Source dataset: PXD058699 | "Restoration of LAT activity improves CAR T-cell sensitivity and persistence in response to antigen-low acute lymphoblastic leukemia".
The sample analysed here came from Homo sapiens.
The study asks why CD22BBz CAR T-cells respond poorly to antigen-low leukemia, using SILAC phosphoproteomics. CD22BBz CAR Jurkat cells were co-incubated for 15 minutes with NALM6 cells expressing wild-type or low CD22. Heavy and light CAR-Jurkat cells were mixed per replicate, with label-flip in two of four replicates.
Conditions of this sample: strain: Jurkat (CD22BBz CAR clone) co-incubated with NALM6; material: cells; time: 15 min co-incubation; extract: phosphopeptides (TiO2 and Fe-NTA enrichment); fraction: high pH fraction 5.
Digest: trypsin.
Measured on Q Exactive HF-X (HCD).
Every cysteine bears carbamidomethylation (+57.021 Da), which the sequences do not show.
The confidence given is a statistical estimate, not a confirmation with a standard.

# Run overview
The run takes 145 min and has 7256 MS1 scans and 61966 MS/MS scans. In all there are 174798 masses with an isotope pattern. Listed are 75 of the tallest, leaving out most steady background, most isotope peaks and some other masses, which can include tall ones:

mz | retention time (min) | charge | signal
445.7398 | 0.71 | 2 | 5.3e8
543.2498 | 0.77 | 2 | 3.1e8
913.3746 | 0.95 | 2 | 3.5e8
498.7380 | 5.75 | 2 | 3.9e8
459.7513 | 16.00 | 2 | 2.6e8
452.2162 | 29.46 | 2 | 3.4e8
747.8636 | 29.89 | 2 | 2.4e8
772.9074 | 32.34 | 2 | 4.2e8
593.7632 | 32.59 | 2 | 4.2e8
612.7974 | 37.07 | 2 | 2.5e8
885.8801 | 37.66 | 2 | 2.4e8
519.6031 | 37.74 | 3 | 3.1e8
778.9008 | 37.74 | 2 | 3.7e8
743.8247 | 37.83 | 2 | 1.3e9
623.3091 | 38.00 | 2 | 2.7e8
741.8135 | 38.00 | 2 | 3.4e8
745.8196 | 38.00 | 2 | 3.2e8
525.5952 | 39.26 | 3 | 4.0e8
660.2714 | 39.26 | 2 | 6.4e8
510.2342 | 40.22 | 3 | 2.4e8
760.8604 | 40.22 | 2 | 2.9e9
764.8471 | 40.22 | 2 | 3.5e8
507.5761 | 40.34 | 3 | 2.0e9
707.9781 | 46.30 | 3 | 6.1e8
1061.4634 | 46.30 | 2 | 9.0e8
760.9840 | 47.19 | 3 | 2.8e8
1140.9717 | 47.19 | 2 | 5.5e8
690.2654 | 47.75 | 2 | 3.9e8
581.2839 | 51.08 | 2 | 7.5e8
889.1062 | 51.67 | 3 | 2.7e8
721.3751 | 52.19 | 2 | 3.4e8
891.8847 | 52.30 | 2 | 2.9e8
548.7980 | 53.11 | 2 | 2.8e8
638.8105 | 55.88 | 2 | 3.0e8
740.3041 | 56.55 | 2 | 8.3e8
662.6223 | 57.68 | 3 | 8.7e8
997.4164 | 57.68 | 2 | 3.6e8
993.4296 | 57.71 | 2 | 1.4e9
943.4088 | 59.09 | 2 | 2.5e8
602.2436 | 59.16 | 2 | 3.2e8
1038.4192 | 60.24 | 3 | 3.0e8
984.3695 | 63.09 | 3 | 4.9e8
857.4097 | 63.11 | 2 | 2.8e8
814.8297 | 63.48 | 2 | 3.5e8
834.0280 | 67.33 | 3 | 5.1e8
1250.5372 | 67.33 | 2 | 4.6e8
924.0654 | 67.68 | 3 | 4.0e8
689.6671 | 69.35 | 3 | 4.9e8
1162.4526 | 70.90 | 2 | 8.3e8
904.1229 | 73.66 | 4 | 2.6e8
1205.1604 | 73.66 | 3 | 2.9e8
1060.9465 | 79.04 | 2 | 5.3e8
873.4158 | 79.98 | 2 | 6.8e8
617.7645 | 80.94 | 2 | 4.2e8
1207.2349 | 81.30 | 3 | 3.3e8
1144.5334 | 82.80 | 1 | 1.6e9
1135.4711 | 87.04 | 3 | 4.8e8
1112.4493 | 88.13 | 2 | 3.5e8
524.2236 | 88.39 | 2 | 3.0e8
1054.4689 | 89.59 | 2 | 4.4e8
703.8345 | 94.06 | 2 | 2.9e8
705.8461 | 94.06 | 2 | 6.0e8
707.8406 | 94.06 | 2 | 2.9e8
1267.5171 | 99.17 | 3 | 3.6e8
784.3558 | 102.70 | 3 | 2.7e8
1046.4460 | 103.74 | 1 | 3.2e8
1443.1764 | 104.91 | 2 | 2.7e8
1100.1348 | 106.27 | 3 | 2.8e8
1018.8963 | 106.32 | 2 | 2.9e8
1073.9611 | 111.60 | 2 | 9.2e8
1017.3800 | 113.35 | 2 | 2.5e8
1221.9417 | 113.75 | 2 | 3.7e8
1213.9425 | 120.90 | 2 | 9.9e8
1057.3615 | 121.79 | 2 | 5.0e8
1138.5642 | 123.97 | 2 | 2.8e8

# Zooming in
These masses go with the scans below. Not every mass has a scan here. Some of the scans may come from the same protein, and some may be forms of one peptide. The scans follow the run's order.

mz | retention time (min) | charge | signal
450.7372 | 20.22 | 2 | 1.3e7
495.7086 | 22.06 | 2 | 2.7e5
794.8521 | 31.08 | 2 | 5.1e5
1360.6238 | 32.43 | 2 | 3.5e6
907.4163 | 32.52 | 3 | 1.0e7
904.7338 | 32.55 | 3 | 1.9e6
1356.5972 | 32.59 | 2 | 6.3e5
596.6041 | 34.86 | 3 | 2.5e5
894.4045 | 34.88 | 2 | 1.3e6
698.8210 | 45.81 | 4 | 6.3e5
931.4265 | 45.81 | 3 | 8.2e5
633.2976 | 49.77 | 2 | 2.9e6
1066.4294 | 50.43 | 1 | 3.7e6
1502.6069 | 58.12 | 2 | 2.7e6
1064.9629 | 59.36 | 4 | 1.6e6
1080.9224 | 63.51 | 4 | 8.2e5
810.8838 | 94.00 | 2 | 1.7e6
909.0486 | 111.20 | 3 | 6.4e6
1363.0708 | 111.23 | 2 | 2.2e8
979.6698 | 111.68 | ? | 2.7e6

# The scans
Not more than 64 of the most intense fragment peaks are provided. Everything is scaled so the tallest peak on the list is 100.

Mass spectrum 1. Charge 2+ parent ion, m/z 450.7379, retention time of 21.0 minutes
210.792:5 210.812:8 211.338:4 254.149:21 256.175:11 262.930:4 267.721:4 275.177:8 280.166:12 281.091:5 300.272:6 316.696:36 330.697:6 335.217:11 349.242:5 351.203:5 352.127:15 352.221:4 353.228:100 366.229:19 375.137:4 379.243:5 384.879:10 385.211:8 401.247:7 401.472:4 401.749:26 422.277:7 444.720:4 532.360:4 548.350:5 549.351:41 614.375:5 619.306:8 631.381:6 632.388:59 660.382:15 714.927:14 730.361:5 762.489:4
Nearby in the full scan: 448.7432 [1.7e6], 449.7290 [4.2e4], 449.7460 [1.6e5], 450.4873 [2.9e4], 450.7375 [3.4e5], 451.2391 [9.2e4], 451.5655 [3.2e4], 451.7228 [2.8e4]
Annotation: none
Match: unknown

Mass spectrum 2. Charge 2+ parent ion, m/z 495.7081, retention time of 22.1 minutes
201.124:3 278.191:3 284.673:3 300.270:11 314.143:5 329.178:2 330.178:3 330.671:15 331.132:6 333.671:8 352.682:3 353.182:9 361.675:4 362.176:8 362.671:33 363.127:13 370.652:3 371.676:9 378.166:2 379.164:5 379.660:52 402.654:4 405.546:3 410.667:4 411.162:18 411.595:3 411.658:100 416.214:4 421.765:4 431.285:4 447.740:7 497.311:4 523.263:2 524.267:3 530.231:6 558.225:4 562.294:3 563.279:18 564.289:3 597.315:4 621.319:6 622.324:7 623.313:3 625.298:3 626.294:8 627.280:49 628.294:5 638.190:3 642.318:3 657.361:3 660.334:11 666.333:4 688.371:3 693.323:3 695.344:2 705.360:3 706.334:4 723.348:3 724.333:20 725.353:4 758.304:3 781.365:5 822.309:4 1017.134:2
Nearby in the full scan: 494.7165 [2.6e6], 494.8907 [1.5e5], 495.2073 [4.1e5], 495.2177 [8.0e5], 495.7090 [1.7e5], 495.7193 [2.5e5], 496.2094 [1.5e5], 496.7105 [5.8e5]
Annotation: none
Match: none found

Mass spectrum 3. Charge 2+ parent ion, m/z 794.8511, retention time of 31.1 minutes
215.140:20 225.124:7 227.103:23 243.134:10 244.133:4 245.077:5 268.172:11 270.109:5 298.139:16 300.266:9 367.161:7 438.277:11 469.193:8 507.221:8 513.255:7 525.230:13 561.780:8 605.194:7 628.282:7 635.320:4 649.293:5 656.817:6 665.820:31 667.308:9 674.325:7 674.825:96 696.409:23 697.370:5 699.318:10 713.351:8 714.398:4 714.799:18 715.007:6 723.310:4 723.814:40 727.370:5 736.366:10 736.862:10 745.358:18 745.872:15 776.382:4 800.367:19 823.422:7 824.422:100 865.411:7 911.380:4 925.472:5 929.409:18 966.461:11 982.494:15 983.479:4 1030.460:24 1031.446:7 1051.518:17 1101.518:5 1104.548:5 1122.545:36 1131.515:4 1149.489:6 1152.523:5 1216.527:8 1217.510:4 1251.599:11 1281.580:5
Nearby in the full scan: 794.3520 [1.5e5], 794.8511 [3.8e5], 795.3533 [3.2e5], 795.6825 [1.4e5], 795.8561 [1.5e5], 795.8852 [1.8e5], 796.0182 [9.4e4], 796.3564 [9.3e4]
Annotation: 824.422 [y8]; 674.825 [y14-H3PO4(2+)]; 723.814 [y14(2+)]; 1122.545 [y12-H3PO4]; 227.103 [int PE]; 1051.518 [y11-H3PO4]; 298.139 [int APE]; 982.494 [y10]; 438.277 [y4]; 268.172 [y2]; 1251.599 [y13-H3PO4]; 667.308 [b8-H3PO4]; 561.780 [y12-H3PO4(2+)]; 1149.489 [y11]; 727.370 [y7]; 925.472 [y9]
Match: AAPEAS[+79.9663]GTPSSDAVSR[+6.0201]
Probability correct: 0.99

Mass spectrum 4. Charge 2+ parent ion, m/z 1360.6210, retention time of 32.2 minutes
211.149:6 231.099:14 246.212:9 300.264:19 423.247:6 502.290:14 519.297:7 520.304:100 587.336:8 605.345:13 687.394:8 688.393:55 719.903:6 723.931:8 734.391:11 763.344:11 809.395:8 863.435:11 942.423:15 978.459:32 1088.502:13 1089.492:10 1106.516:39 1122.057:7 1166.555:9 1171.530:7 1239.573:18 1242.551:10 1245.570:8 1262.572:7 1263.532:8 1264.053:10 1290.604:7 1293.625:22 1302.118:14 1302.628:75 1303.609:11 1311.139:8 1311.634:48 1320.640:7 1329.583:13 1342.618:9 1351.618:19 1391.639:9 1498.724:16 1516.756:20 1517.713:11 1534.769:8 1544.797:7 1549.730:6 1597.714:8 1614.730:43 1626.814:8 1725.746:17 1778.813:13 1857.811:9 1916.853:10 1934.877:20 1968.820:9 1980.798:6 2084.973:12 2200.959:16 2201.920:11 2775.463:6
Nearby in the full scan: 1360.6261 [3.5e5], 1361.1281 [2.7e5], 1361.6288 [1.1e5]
Annotation: 520.304 [y5]; 688.393 [y7]; 1311.634 [p-H3PO4(2+)]; 1614.730 [y16]; 1106.516 [b9]; 978.459 [b8]; 1516.756 [y16-H3PO4]; 1934.877 [b18-H3PO4]; 1351.618 [p-H2O(2+)]; 1725.746 [y17-NH3]; 2200.959 [b20]; 942.423 [y9]; 231.099 [b2]; 502.290 [y5-H2O]; 1778.813 [b16]; 605.345 [b5]; 1329.583 [y13]; 1088.502 [b9-H2O]; 863.435 [b7]; 734.391 [b6]; 1089.492 [b9-NH3]; 1242.551 [y12]; 1857.811 [y18]; 1391.639 [b12]; 246.212 [int IK[+4.0251]]; 1968.820 [y19-H2O]; 587.336 [b5-H2O]; 1597.714 [y16-NH3]; 1245.570 [y23(2+)]; 1290.604 [b11]; 1171.530 [y11]; 1549.730 [b14]; 423.247 [y4]
Match: TEIK[+4.0251]EEEDQPSTSATQSS[+79.9663]PAPGQSK[+4.0251]
Probability correct: 0.95
Alternative assignments: TEIK[+4.0251]EEEDQPSTSATQS[+79.9663]SPAPGQSK[+4.0251] [0.05]
Same sequence; the site is what is uncertain.

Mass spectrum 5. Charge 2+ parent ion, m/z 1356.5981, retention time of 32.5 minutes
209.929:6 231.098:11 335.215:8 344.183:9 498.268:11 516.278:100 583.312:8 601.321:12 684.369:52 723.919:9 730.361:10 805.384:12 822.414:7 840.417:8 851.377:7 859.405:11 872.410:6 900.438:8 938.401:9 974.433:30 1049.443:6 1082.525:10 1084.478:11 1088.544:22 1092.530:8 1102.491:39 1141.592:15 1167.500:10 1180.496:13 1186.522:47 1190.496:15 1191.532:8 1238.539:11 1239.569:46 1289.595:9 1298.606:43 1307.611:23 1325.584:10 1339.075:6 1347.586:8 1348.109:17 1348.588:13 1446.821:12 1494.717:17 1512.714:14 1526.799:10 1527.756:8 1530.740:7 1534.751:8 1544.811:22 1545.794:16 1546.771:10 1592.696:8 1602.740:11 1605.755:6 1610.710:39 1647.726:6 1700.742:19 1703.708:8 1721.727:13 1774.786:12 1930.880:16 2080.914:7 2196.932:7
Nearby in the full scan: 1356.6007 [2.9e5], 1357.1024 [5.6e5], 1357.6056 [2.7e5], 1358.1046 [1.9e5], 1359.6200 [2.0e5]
Annotation: 516.278 [y5]; 684.369 [y7]; 1102.491 [b9]; 1610.710 [y16]; 974.433 [b8]; 1307.611 [p-H3PO4(2+)]; 1512.714 [y16-H3PO4]; 1721.727 [y17-NH3]; 1774.786 [b16]; 601.321 [b5]; 1238.539 [y12]; 498.268 [y5-H2O]; 231.098 [b2]; 1084.478 [b9-H2O]; 859.405 [b7]; 730.361 [b6]; 1167.500 [y11]; 1325.584 [y13]; 938.401 [y9]; 344.183 [b3]; 1347.586 [p-H2O(2+)]; 840.417 [y9-H3PO4]; 583.312 [b5-H2O]; 1592.696 [y16-H2O]; 851.377 [y8]; 2196.932 [b20]; 1049.443 [y10-NH3]
Match: TEIKEEEDQPSTSATQSS[+79.9663]PAPGQSK
Probability correct: 0.95

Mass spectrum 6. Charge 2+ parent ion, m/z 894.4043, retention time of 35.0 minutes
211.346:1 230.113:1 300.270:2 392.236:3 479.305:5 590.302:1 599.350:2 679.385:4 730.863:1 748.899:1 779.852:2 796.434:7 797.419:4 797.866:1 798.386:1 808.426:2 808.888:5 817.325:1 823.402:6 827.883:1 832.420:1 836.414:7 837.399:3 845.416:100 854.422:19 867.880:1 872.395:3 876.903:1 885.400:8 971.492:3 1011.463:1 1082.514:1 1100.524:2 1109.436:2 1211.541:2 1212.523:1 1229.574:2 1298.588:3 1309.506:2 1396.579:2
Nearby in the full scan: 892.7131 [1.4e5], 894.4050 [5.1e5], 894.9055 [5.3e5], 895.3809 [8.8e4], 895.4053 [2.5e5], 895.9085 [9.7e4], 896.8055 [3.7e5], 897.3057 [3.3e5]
Annotation: 845.416 [p-H3PO4(2+)]; 885.400 [p-H2O(2+)]; 479.305 [y4]; 679.385 [y6]; 971.492 [y8]; 1298.588 [y11-H3PO4]; 392.236 [b3]; 1229.574 [y10]; 1100.524 [y9]; 1211.541 [b10-H3PO4]; 808.426 [y7]; 1309.506 [b10]; 1109.436 [b8]; 1396.579 [y11]; 779.852 [y12(2+)]; 230.113 [b2]; 817.325 [b6]; 1082.514 [y9-H2O]; 730.863 [y12-H3PO4(2+)]; 1011.463 [b8-H3PO4]; 590.302 [b5-H3PO4]
Match: TQR[+6.0201]S[+79.9663]EEYEAEGQLR[+6.0201]
Probability correct: 0.99

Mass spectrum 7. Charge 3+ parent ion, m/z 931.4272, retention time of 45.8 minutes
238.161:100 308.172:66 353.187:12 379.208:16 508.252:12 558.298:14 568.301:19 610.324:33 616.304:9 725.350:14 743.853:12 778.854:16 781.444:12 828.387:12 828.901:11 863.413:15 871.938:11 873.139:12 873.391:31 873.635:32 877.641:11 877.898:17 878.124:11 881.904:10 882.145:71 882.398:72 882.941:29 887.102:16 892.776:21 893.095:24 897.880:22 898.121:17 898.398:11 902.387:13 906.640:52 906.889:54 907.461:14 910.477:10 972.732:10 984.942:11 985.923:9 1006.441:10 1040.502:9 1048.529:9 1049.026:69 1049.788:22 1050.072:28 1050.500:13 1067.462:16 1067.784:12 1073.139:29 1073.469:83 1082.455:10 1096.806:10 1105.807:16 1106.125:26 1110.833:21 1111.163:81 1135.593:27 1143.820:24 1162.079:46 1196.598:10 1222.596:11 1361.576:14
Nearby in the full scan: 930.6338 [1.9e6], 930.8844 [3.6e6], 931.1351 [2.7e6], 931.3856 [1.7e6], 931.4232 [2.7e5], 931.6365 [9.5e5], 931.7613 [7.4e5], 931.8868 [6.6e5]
Annotation: 1049.026 [y18(2+)]; 1162.079 [y20(2+)]; 1135.593 [y10]; 568.301 [y10(2+)]; 863.413 [y15-NH3(2+)]; 907.461 [y16(2+)]; 781.444 [y7]; 871.938 [y15(2+)]; 910.477 [y8]; 1196.598 [y21-H3PO4(2+)]; 985.923 [b19-H3PO4(2+)]; 1040.502 [y18-NH3(2+)]
Match: AGSSS[+79.9663]PEPWAR[+6.0201]PSCTPQEGGCPR[+6.0201]PK[+4.0251]
Probability correct: 0.80
Alternative assignments: AGS[+79.9663]SSPEPWAR[+6.0201]PSCTPQEGGCPR[+6.0201]PK[+4.0251] [0.05]
Same sequence; the site is what is uncertain.

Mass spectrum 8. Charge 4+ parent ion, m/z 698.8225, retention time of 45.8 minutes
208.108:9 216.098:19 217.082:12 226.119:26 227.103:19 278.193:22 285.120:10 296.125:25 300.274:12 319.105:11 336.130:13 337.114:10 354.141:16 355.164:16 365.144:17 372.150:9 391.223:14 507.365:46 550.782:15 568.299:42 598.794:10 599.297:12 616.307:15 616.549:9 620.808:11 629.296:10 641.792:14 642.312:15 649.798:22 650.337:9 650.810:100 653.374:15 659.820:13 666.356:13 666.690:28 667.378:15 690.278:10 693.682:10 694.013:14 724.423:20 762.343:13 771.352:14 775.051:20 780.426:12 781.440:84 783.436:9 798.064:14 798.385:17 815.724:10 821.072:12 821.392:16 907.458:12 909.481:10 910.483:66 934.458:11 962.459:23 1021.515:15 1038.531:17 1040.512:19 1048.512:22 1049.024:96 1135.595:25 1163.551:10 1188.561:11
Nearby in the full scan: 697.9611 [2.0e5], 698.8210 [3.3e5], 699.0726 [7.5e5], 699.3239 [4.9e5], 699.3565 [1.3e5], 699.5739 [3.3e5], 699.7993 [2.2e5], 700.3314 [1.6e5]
Annotation: 1049.024 [y18(2+)]; 781.440 [y7]; 910.483 [y8]; 507.365 [y4]; 568.299 [y10(2+)]; 226.119 [int PQ]; 1135.595 [y10]; 724.423 [y6]; 775.051 [y20(3+)]; 227.103 [int PE]; 216.098 [b3]; 1040.512 [y18-NH3(2+)]; 1038.531 [y9]; 355.164 [int PQE]; 1021.515 [y9-NH3]; 391.223 [y7(2+)]; 907.458 [y16(2+)]; 285.120 [b4-H2O]; 372.150 [b5-H3PO4]
Match: AGSSS[+79.9663]PEPWAR[+6.0201]PSCTPQEGGCPR[+6.0201]PK[+4.0251]
Probability correct: 0.60
Alternative assignments: AGSS[+79.9663]SPEPWAR[+6.0201]PSCTPQEGGCPR[+6.0201]PK[+4.0251] [0.25]
Same sequence; the site is what is uncertain.

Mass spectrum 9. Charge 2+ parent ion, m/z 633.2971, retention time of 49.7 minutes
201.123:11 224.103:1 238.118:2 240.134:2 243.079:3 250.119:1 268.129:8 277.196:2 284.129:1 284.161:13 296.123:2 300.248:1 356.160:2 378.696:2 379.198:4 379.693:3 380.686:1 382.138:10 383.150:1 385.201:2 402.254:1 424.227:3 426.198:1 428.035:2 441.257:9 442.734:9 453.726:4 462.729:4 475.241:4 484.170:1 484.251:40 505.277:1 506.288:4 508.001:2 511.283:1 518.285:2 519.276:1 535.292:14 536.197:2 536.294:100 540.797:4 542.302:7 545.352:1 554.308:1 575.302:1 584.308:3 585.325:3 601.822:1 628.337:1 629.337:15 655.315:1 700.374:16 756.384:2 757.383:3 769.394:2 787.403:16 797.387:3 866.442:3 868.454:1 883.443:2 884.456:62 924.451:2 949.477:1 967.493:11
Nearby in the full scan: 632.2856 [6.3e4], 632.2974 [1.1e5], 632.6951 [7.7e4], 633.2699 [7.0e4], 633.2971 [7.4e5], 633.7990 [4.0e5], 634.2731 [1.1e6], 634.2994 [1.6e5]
Annotation: 884.456 [y8]; 484.251 [y9-H3PO4(2+)]; 787.403 [y7]; 700.374 [y6]; 629.337 [y5]; 284.161 [b3-H3PO4]; 201.123 [b2]; 967.493 [y9-H3PO4]; 382.138 [b3]; 442.734 [y8(2+)]; 441.257 [y3]; 542.302 [y4]; 540.797 [y10-H3PO4(2+)]; 424.227 [y3-NH3]; 584.308 [p-H3PO4(2+)]; 866.442 [y8-H2O]; 769.394 [y7-H2O]; 385.201 [y7-H2O(2+)]
Match: SLT[+79.9663]PSASTPYR[+6.0201]
Probability correct: 0.99

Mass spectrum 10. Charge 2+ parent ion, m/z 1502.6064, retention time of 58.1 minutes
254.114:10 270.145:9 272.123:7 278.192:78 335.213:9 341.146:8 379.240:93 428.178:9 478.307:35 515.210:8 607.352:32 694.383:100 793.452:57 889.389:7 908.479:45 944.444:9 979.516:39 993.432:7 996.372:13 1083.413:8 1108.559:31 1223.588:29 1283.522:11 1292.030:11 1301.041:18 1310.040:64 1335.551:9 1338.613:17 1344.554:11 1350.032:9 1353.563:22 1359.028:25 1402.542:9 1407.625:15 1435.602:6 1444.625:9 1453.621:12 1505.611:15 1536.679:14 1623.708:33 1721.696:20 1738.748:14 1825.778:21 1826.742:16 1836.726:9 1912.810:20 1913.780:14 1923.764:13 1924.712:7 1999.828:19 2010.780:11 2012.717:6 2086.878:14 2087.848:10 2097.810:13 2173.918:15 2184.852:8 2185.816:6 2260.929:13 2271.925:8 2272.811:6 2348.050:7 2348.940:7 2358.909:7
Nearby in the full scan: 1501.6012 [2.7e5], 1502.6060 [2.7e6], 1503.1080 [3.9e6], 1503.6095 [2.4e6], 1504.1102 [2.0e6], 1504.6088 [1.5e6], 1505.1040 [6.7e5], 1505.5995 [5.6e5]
Annotation: 694.383 [y6]; 379.240 [y3]; 278.192 [y2]; 1310.040 [y26-H3PO4(2+)]; 793.452 [y7]; 908.479 [y8]; 979.516 [y9]; 478.307 [y4]; 1623.708 [y15-H3PO4]; 607.352 [y5]; 1108.559 [y10]; 1223.588 [y11]; 1359.028 [y26(2+)]; 1353.563 [y27-H3PO4(2+)]; 1825.778 [y17-H3PO4]; 1721.696 [y15]; 1912.810 [y18-H3PO4]; 1999.828 [y19-H3PO4]; 1338.613 [y12]; 1407.625 [y13-H3PO4]; 1505.611 [y13]; 2086.878 [y20-H3PO4]; 1536.679 [y14-H3PO4]; 1738.748 [y16-H3PO4]; 2260.929 [y22-H3PO4]; 2097.810 [y19]; 1453.621 [p-H3PO4(2+)]; 1283.522 [b14]; 2010.780 [y18]; 254.114 [int SPS-H2O]; 1402.542 [y27(2+)]; 1836.726 [y16]; 270.145 [b3-H2O]; 1350.032 [y26-H2O(2+)]; 2184.852 [y20]; 272.123 [int SPS]; 889.389 [b10-H2O]; 2358.909 [y22]
Match: VTSPSSSSSSSSSDSES[+79.9663]DDEADVSEVTPR[+6.0201]
Probability correct: 0.99

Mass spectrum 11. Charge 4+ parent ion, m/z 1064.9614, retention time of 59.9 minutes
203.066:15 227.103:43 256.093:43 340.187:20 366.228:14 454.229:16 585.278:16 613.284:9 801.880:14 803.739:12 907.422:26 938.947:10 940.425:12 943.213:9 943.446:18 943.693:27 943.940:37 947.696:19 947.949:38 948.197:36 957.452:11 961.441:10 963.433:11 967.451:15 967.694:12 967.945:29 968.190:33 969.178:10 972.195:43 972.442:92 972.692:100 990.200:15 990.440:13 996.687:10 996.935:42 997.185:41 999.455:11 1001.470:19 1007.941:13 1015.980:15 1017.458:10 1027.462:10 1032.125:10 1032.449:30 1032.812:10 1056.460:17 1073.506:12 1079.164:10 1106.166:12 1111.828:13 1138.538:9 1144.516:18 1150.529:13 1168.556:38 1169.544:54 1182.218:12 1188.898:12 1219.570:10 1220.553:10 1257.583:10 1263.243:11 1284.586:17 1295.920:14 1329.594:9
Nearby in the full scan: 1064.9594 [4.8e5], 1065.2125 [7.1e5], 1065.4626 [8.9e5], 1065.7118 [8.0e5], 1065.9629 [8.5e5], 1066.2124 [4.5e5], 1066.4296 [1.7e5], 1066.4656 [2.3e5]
Annotation: 256.093 [b3-H2O]; 996.935 [y35(4+)+i]; 997.185 [y35(4+)+2i]; 1168.556 [y11]; 907.422 [y17(2+)]; 203.066 [b2]; 366.228 [y4]; 1150.529 [y11-H2O]; 1073.506 [y20(2+)]; 996.687 [y35(4+)]; 613.284 [b6]
Match: DSAPELNVS[+79.9663]S[+79.9663]SETEEDK[+4.0251]EEAK[+4.0251]PDGEK[+4.0251]DPDFNQSNGGTK[+4.0251]
Probability correct: 0.15
Alternative assignments: DSAPELNVS[+79.9663]SS[+79.9663]ETEEDK[+4.0251]EEAK[+4.0251]PDGEK[+4.0251]DPDFNQSNGGTK[+4.0251] [0.15]; DSAPELNVSS[+79.9663]S[+79.9663]ETEEDK[+4.0251]EEAK[+4.0251]PDGEK[+4.0251]DPDFNQSNGGTK[+4.0251] [0.10]; DSAPELNVS[+79.9663]SSET[+79.9663]EEDK[+4.0251]EEAK[+4.0251]PDGEK[+4.0251]DPDFNQSNGGTK[+4.0251] [0.10]
Same sequence; the site is what is uncertain.

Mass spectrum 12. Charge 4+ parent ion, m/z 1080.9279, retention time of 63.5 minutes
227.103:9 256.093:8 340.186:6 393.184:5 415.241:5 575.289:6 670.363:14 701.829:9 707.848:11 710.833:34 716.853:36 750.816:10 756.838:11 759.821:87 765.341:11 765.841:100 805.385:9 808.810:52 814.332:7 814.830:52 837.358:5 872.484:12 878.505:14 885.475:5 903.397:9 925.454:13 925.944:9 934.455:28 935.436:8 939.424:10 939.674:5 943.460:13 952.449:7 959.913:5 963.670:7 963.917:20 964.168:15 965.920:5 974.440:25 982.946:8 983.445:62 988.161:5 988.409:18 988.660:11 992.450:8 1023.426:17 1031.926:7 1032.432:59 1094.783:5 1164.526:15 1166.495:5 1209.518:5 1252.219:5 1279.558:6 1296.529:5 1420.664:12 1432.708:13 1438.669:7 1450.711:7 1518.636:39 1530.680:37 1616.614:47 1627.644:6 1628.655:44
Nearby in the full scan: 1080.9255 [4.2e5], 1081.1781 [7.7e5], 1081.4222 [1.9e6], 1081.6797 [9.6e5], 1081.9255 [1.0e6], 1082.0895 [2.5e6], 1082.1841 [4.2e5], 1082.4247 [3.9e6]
Annotation: 934.455 [y9-H2O]; 1164.526 [y11]; 805.385 [y8]; 903.397 [y17(2+)]; 935.436 [y9-NH3]; 256.093 [b3-H3PO4]; 952.449 [y9]; 1279.558 [y12]; 1627.644 [b28(2+)]
Match: DS[+79.9663]APELNVS[+79.9663]S[+79.9663]SETEEDKEEAKPDGEKDPDFNQSNGGTK
Probability correct: 0.10
Alternative assignments: DS[+79.9663]APELNVS[+79.9663]SS[+79.9663]ETEEDKEEAKPDGEKDPDFNQSNGGTK [0.10]; DS[+79.9663]APELNVSS[+79.9663]S[+79.9663]ETEEDKEEAKPDGEKDPDFNQSNGGTK [0.05]; DS[+79.9663]APELNVS[+79.9663]SSET[+79.9663]EEDKEEAKPDGEKDPDFNQSNGGTK [0.05]
Same sequence; the site is what is uncertain.

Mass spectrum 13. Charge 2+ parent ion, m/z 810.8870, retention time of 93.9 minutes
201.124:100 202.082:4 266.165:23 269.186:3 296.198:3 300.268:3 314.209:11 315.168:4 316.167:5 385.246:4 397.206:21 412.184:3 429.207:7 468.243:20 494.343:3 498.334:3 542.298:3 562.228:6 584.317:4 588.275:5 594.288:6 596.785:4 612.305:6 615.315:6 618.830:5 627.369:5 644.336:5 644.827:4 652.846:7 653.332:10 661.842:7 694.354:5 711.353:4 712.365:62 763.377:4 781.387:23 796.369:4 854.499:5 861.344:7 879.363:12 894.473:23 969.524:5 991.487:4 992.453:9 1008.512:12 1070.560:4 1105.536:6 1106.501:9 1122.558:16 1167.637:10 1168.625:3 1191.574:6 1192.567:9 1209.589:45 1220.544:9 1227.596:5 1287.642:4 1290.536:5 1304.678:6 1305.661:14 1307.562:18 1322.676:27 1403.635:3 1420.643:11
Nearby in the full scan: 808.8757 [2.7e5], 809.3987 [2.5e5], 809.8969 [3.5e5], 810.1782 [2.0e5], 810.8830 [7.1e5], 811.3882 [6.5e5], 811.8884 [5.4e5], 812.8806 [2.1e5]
Annotation: 201.124 [b2]; 712.365 [y6]; 1209.589 [y11-H3PO4]; 1322.676 [y12-H3PO4]; 781.387 [y7-H3PO4]; 894.473 [y8-H3PO4]; 266.165 [y2]; 397.206 [y3]; 468.243 [y4]; 1307.562 [y11]; 1122.558 [y10-H3PO4]; 1008.512 [y9-H3PO4]; 879.363 [y7]; 314.209 [b3]; 1420.643 [y12]; 992.453 [y8]; 1106.501 [y9]; 1220.544 [y10]; 661.842 [y12-H3PO4(2+)]; 861.344 [y7-H2O]; 429.207 [int LSNN]; 615.315 [y5]; 612.305 [b6-NH3]; 1290.536 [y11-NH3]; 316.167 [int PFA]; 694.354 [y6-H2O]; 202.082 [int SN]; 315.168 [int LSN]; 296.198 [b3-H2O]; 1403.635 [y12-NH3]
Match: TVLSNNLS[+79.9663]PFAMDK[+4.0251]
Probability correct: 0.99

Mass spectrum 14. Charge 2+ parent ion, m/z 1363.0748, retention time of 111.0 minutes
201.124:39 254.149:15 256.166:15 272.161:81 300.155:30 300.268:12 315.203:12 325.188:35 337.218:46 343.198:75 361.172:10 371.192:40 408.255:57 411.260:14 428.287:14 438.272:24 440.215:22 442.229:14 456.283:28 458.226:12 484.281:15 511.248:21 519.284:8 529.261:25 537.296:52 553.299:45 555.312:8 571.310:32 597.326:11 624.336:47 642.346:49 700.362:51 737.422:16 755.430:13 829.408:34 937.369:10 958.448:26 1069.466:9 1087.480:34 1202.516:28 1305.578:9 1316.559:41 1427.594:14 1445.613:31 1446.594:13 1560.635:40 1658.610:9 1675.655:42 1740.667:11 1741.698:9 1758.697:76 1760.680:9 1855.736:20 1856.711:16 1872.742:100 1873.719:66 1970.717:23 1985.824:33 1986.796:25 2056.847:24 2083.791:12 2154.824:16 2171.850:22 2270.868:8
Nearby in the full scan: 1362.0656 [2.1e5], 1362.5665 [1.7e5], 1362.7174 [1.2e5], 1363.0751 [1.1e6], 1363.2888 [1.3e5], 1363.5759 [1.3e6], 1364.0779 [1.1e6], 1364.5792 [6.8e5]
Annotation: 1872.742 [y15-H3PO4]; 272.161 [b3]; 1758.697 [y14-H3PO4]; 343.198 [b4]; 408.255 [y3]; 537.296 [y4]; 700.362 [y5]; 642.346 [b7]; 624.336 [b7-H2O]; 337.218 [y2]; 553.299 [b6-H2O]; 1675.655 [y13]; 1316.559 [y10]; 371.192 [int AALD]; 1560.635 [y12]; 201.124 [b2]; 325.188 [b4-H2O]; 829.408 [y6]; 1087.480 [y8]; 1985.824 [y16-H3PO4]; 571.310 [b6]; 1445.613 [y11]; 300.155 [int ALD]; 456.283 [b5]; 1202.516 [y9]; 958.448 [y7]; 2056.847 [y17-H3PO4]; 438.272 [b5-H2O]; 1970.717 [y15]; 2154.824 [y17]; 737.422 [b8-H2O]; 254.149 [b3-H2O]; 256.166 [int LAA]; 428.287 [a5]; 1427.594 [y11-H2O]; 755.430 [b8]; 2083.791 [y16]; 315.203 [a4]; 519.284 [y4-H2O]
Match: SLAALDALNT[+79.9663]DDENDEEEYEAWK[+4.0251]
Probability correct: 0.99

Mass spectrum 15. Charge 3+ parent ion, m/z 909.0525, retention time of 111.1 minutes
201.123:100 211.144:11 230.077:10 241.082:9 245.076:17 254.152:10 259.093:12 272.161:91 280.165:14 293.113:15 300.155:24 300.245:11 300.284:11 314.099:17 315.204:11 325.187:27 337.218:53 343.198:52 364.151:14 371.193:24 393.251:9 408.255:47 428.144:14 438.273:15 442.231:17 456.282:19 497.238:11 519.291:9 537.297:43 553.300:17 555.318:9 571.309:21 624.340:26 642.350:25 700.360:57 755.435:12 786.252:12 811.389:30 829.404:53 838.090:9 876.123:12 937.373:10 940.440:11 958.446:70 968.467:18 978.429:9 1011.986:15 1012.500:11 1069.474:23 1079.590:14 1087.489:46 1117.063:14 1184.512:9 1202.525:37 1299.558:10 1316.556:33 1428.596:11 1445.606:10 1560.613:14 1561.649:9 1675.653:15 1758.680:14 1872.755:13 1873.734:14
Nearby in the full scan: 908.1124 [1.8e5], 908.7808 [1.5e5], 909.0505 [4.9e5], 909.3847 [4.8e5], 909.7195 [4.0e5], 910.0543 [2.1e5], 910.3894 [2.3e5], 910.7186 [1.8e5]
The same neutral mass as scan 14, at another charge and at about the same time. The peaks in common include scan 14's y5, y6, y7, y8, y9, y10, y11 and y13.
Annotation: 201.123 [b2]; 272.161 [b3]; 958.446 [y7]; 700.360 [y5]; 337.218 [y2]; 829.404 [y6]; 343.198 [b4]; 408.255 [y3]; 1087.489 [y8]; 537.297 [y4]; 1202.525 [y9]; 1316.556 [y10]; 811.389 [y6-H2O]; 325.187 [b4-H2O]; 624.340 [b7-H2O]; 642.350 [b7]; 300.155 [int ALD]; 371.193 [int AALD]; 1069.474 [y8-H2O]; 571.309 [b6]; 456.282 [b5]; 245.076 [int DE]; 553.300 [b6-H2O]; 438.273 [b5-H2O]; 293.113 [int EY]; 1675.653 [y13]; 1758.680 [y14-H3PO4]; 364.151 [int YEA]; 259.093 [int EE]; 755.435 [b8]; 315.204 [a4]; 940.440 [y7-H2O]; 230.077 [int ND]; 1445.606 [y11]; 254.152 [b3-H2O]; 241.082 [int EE-H2O]; 1184.512 [y9-H2O]; 519.291 [y4-H2O]
Match: SLAALDALNT[+79.9663]DDENDEEEYEAWK[+4.0251]
Probability correct: 0.99

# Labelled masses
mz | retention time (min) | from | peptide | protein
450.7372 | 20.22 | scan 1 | unassigned | -
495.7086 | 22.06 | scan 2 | unassigned | -
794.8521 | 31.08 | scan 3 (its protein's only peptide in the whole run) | AAPEAS[+79.9663]GTPSSDAVSR[+6.0201] | CORO1A (rests on one peptide)
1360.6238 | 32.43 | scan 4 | TEIK[+4.0251]EEEDQPSTSATQSS[+79.9663]PAPGQSK[+4.0251] (site uncertain) | EP300
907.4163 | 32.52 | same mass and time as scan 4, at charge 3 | TEIK[+4.0251]EEEDQPSTSATQSS[+79.9663]PAPGQSK[+4.0251] (site uncertain) | EP300
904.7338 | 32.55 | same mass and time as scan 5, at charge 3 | TEIKEEEDQPSTSATQSS[+79.9663]PAPGQSK | EP300
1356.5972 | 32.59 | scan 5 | TEIKEEEDQPSTSATQSS[+79.9663]PAPGQSK | EP300
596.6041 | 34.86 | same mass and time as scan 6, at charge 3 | TQR[+6.0201]S[+79.9663]EEYEAEGQLR[+6.0201] | NIN
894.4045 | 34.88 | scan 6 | TQR[+6.0201]S[+79.9663]EEYEAEGQLR[+6.0201] | NIN
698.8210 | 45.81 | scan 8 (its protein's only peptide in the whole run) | AGSSS[+79.9663]PEPWAR[+6.0201]PSCTPQEGGCPR[+6.0201]PK[+4.0251] (site uncertain) | MYPOP (rests on one peptide)
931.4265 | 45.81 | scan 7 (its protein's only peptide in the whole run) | AGSSS[+79.9663]PEPWAR[+6.0201]PSCTPQEGGCPR[+6.0201]PK[+4.0251] (site uncertain) | MYPOP (rests on one peptide)
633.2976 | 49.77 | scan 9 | SLT[+79.9663]PSASTPYR[+6.0201] | NIN
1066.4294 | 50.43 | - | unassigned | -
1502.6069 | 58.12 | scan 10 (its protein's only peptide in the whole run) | VTSPSSSSSSSSSDSES[+79.9663]DDEADVSEVTPR[+6.0201] | NDUFV3 (rests on one peptide)
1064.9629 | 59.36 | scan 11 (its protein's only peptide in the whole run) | DSAPELNVS[+79.9663]S[+79.9663]SETEEDK[+4.0251]EEAK[+4.0251]PDGEK[+4.0251]DPDFNQSNGGTK[+4.0251] (only a guess) | USP48, if the peptide is right (rests on one peptide)
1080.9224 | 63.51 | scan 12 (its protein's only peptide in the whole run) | DS[+79.9663]APELNVS[+79.9663]S[+79.9663]SETEEDKEEAKPDGEKDPDFNQSNGGTK (only a guess) | USP48, if the peptide is right (rests on one peptide)
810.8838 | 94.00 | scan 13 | TVLSNNLS[+79.9663]PFAMDK[+4.0251] | EP300
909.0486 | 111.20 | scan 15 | SLAALDALNT[+79.9663]DDENDEEEYEAWK[+4.0251] | MFAP1
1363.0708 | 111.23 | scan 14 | SLAALDALNT[+79.9663]DDENDEEEYEAWK[+4.0251] | MFAP1
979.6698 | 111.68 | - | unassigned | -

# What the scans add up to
- Scans 4, 5 and 13: 2 peptides of Histone acetyltransferase p300 (EP300, Q09472). These scans cover residues 278-291 and 1021-1045 of its 2414 residues.
- Scans 6 and 9: 2 peptides of Ninein (NIN, Q8N4C6). These scans cover residues 149-162 and 252-262 of its 2090 residues.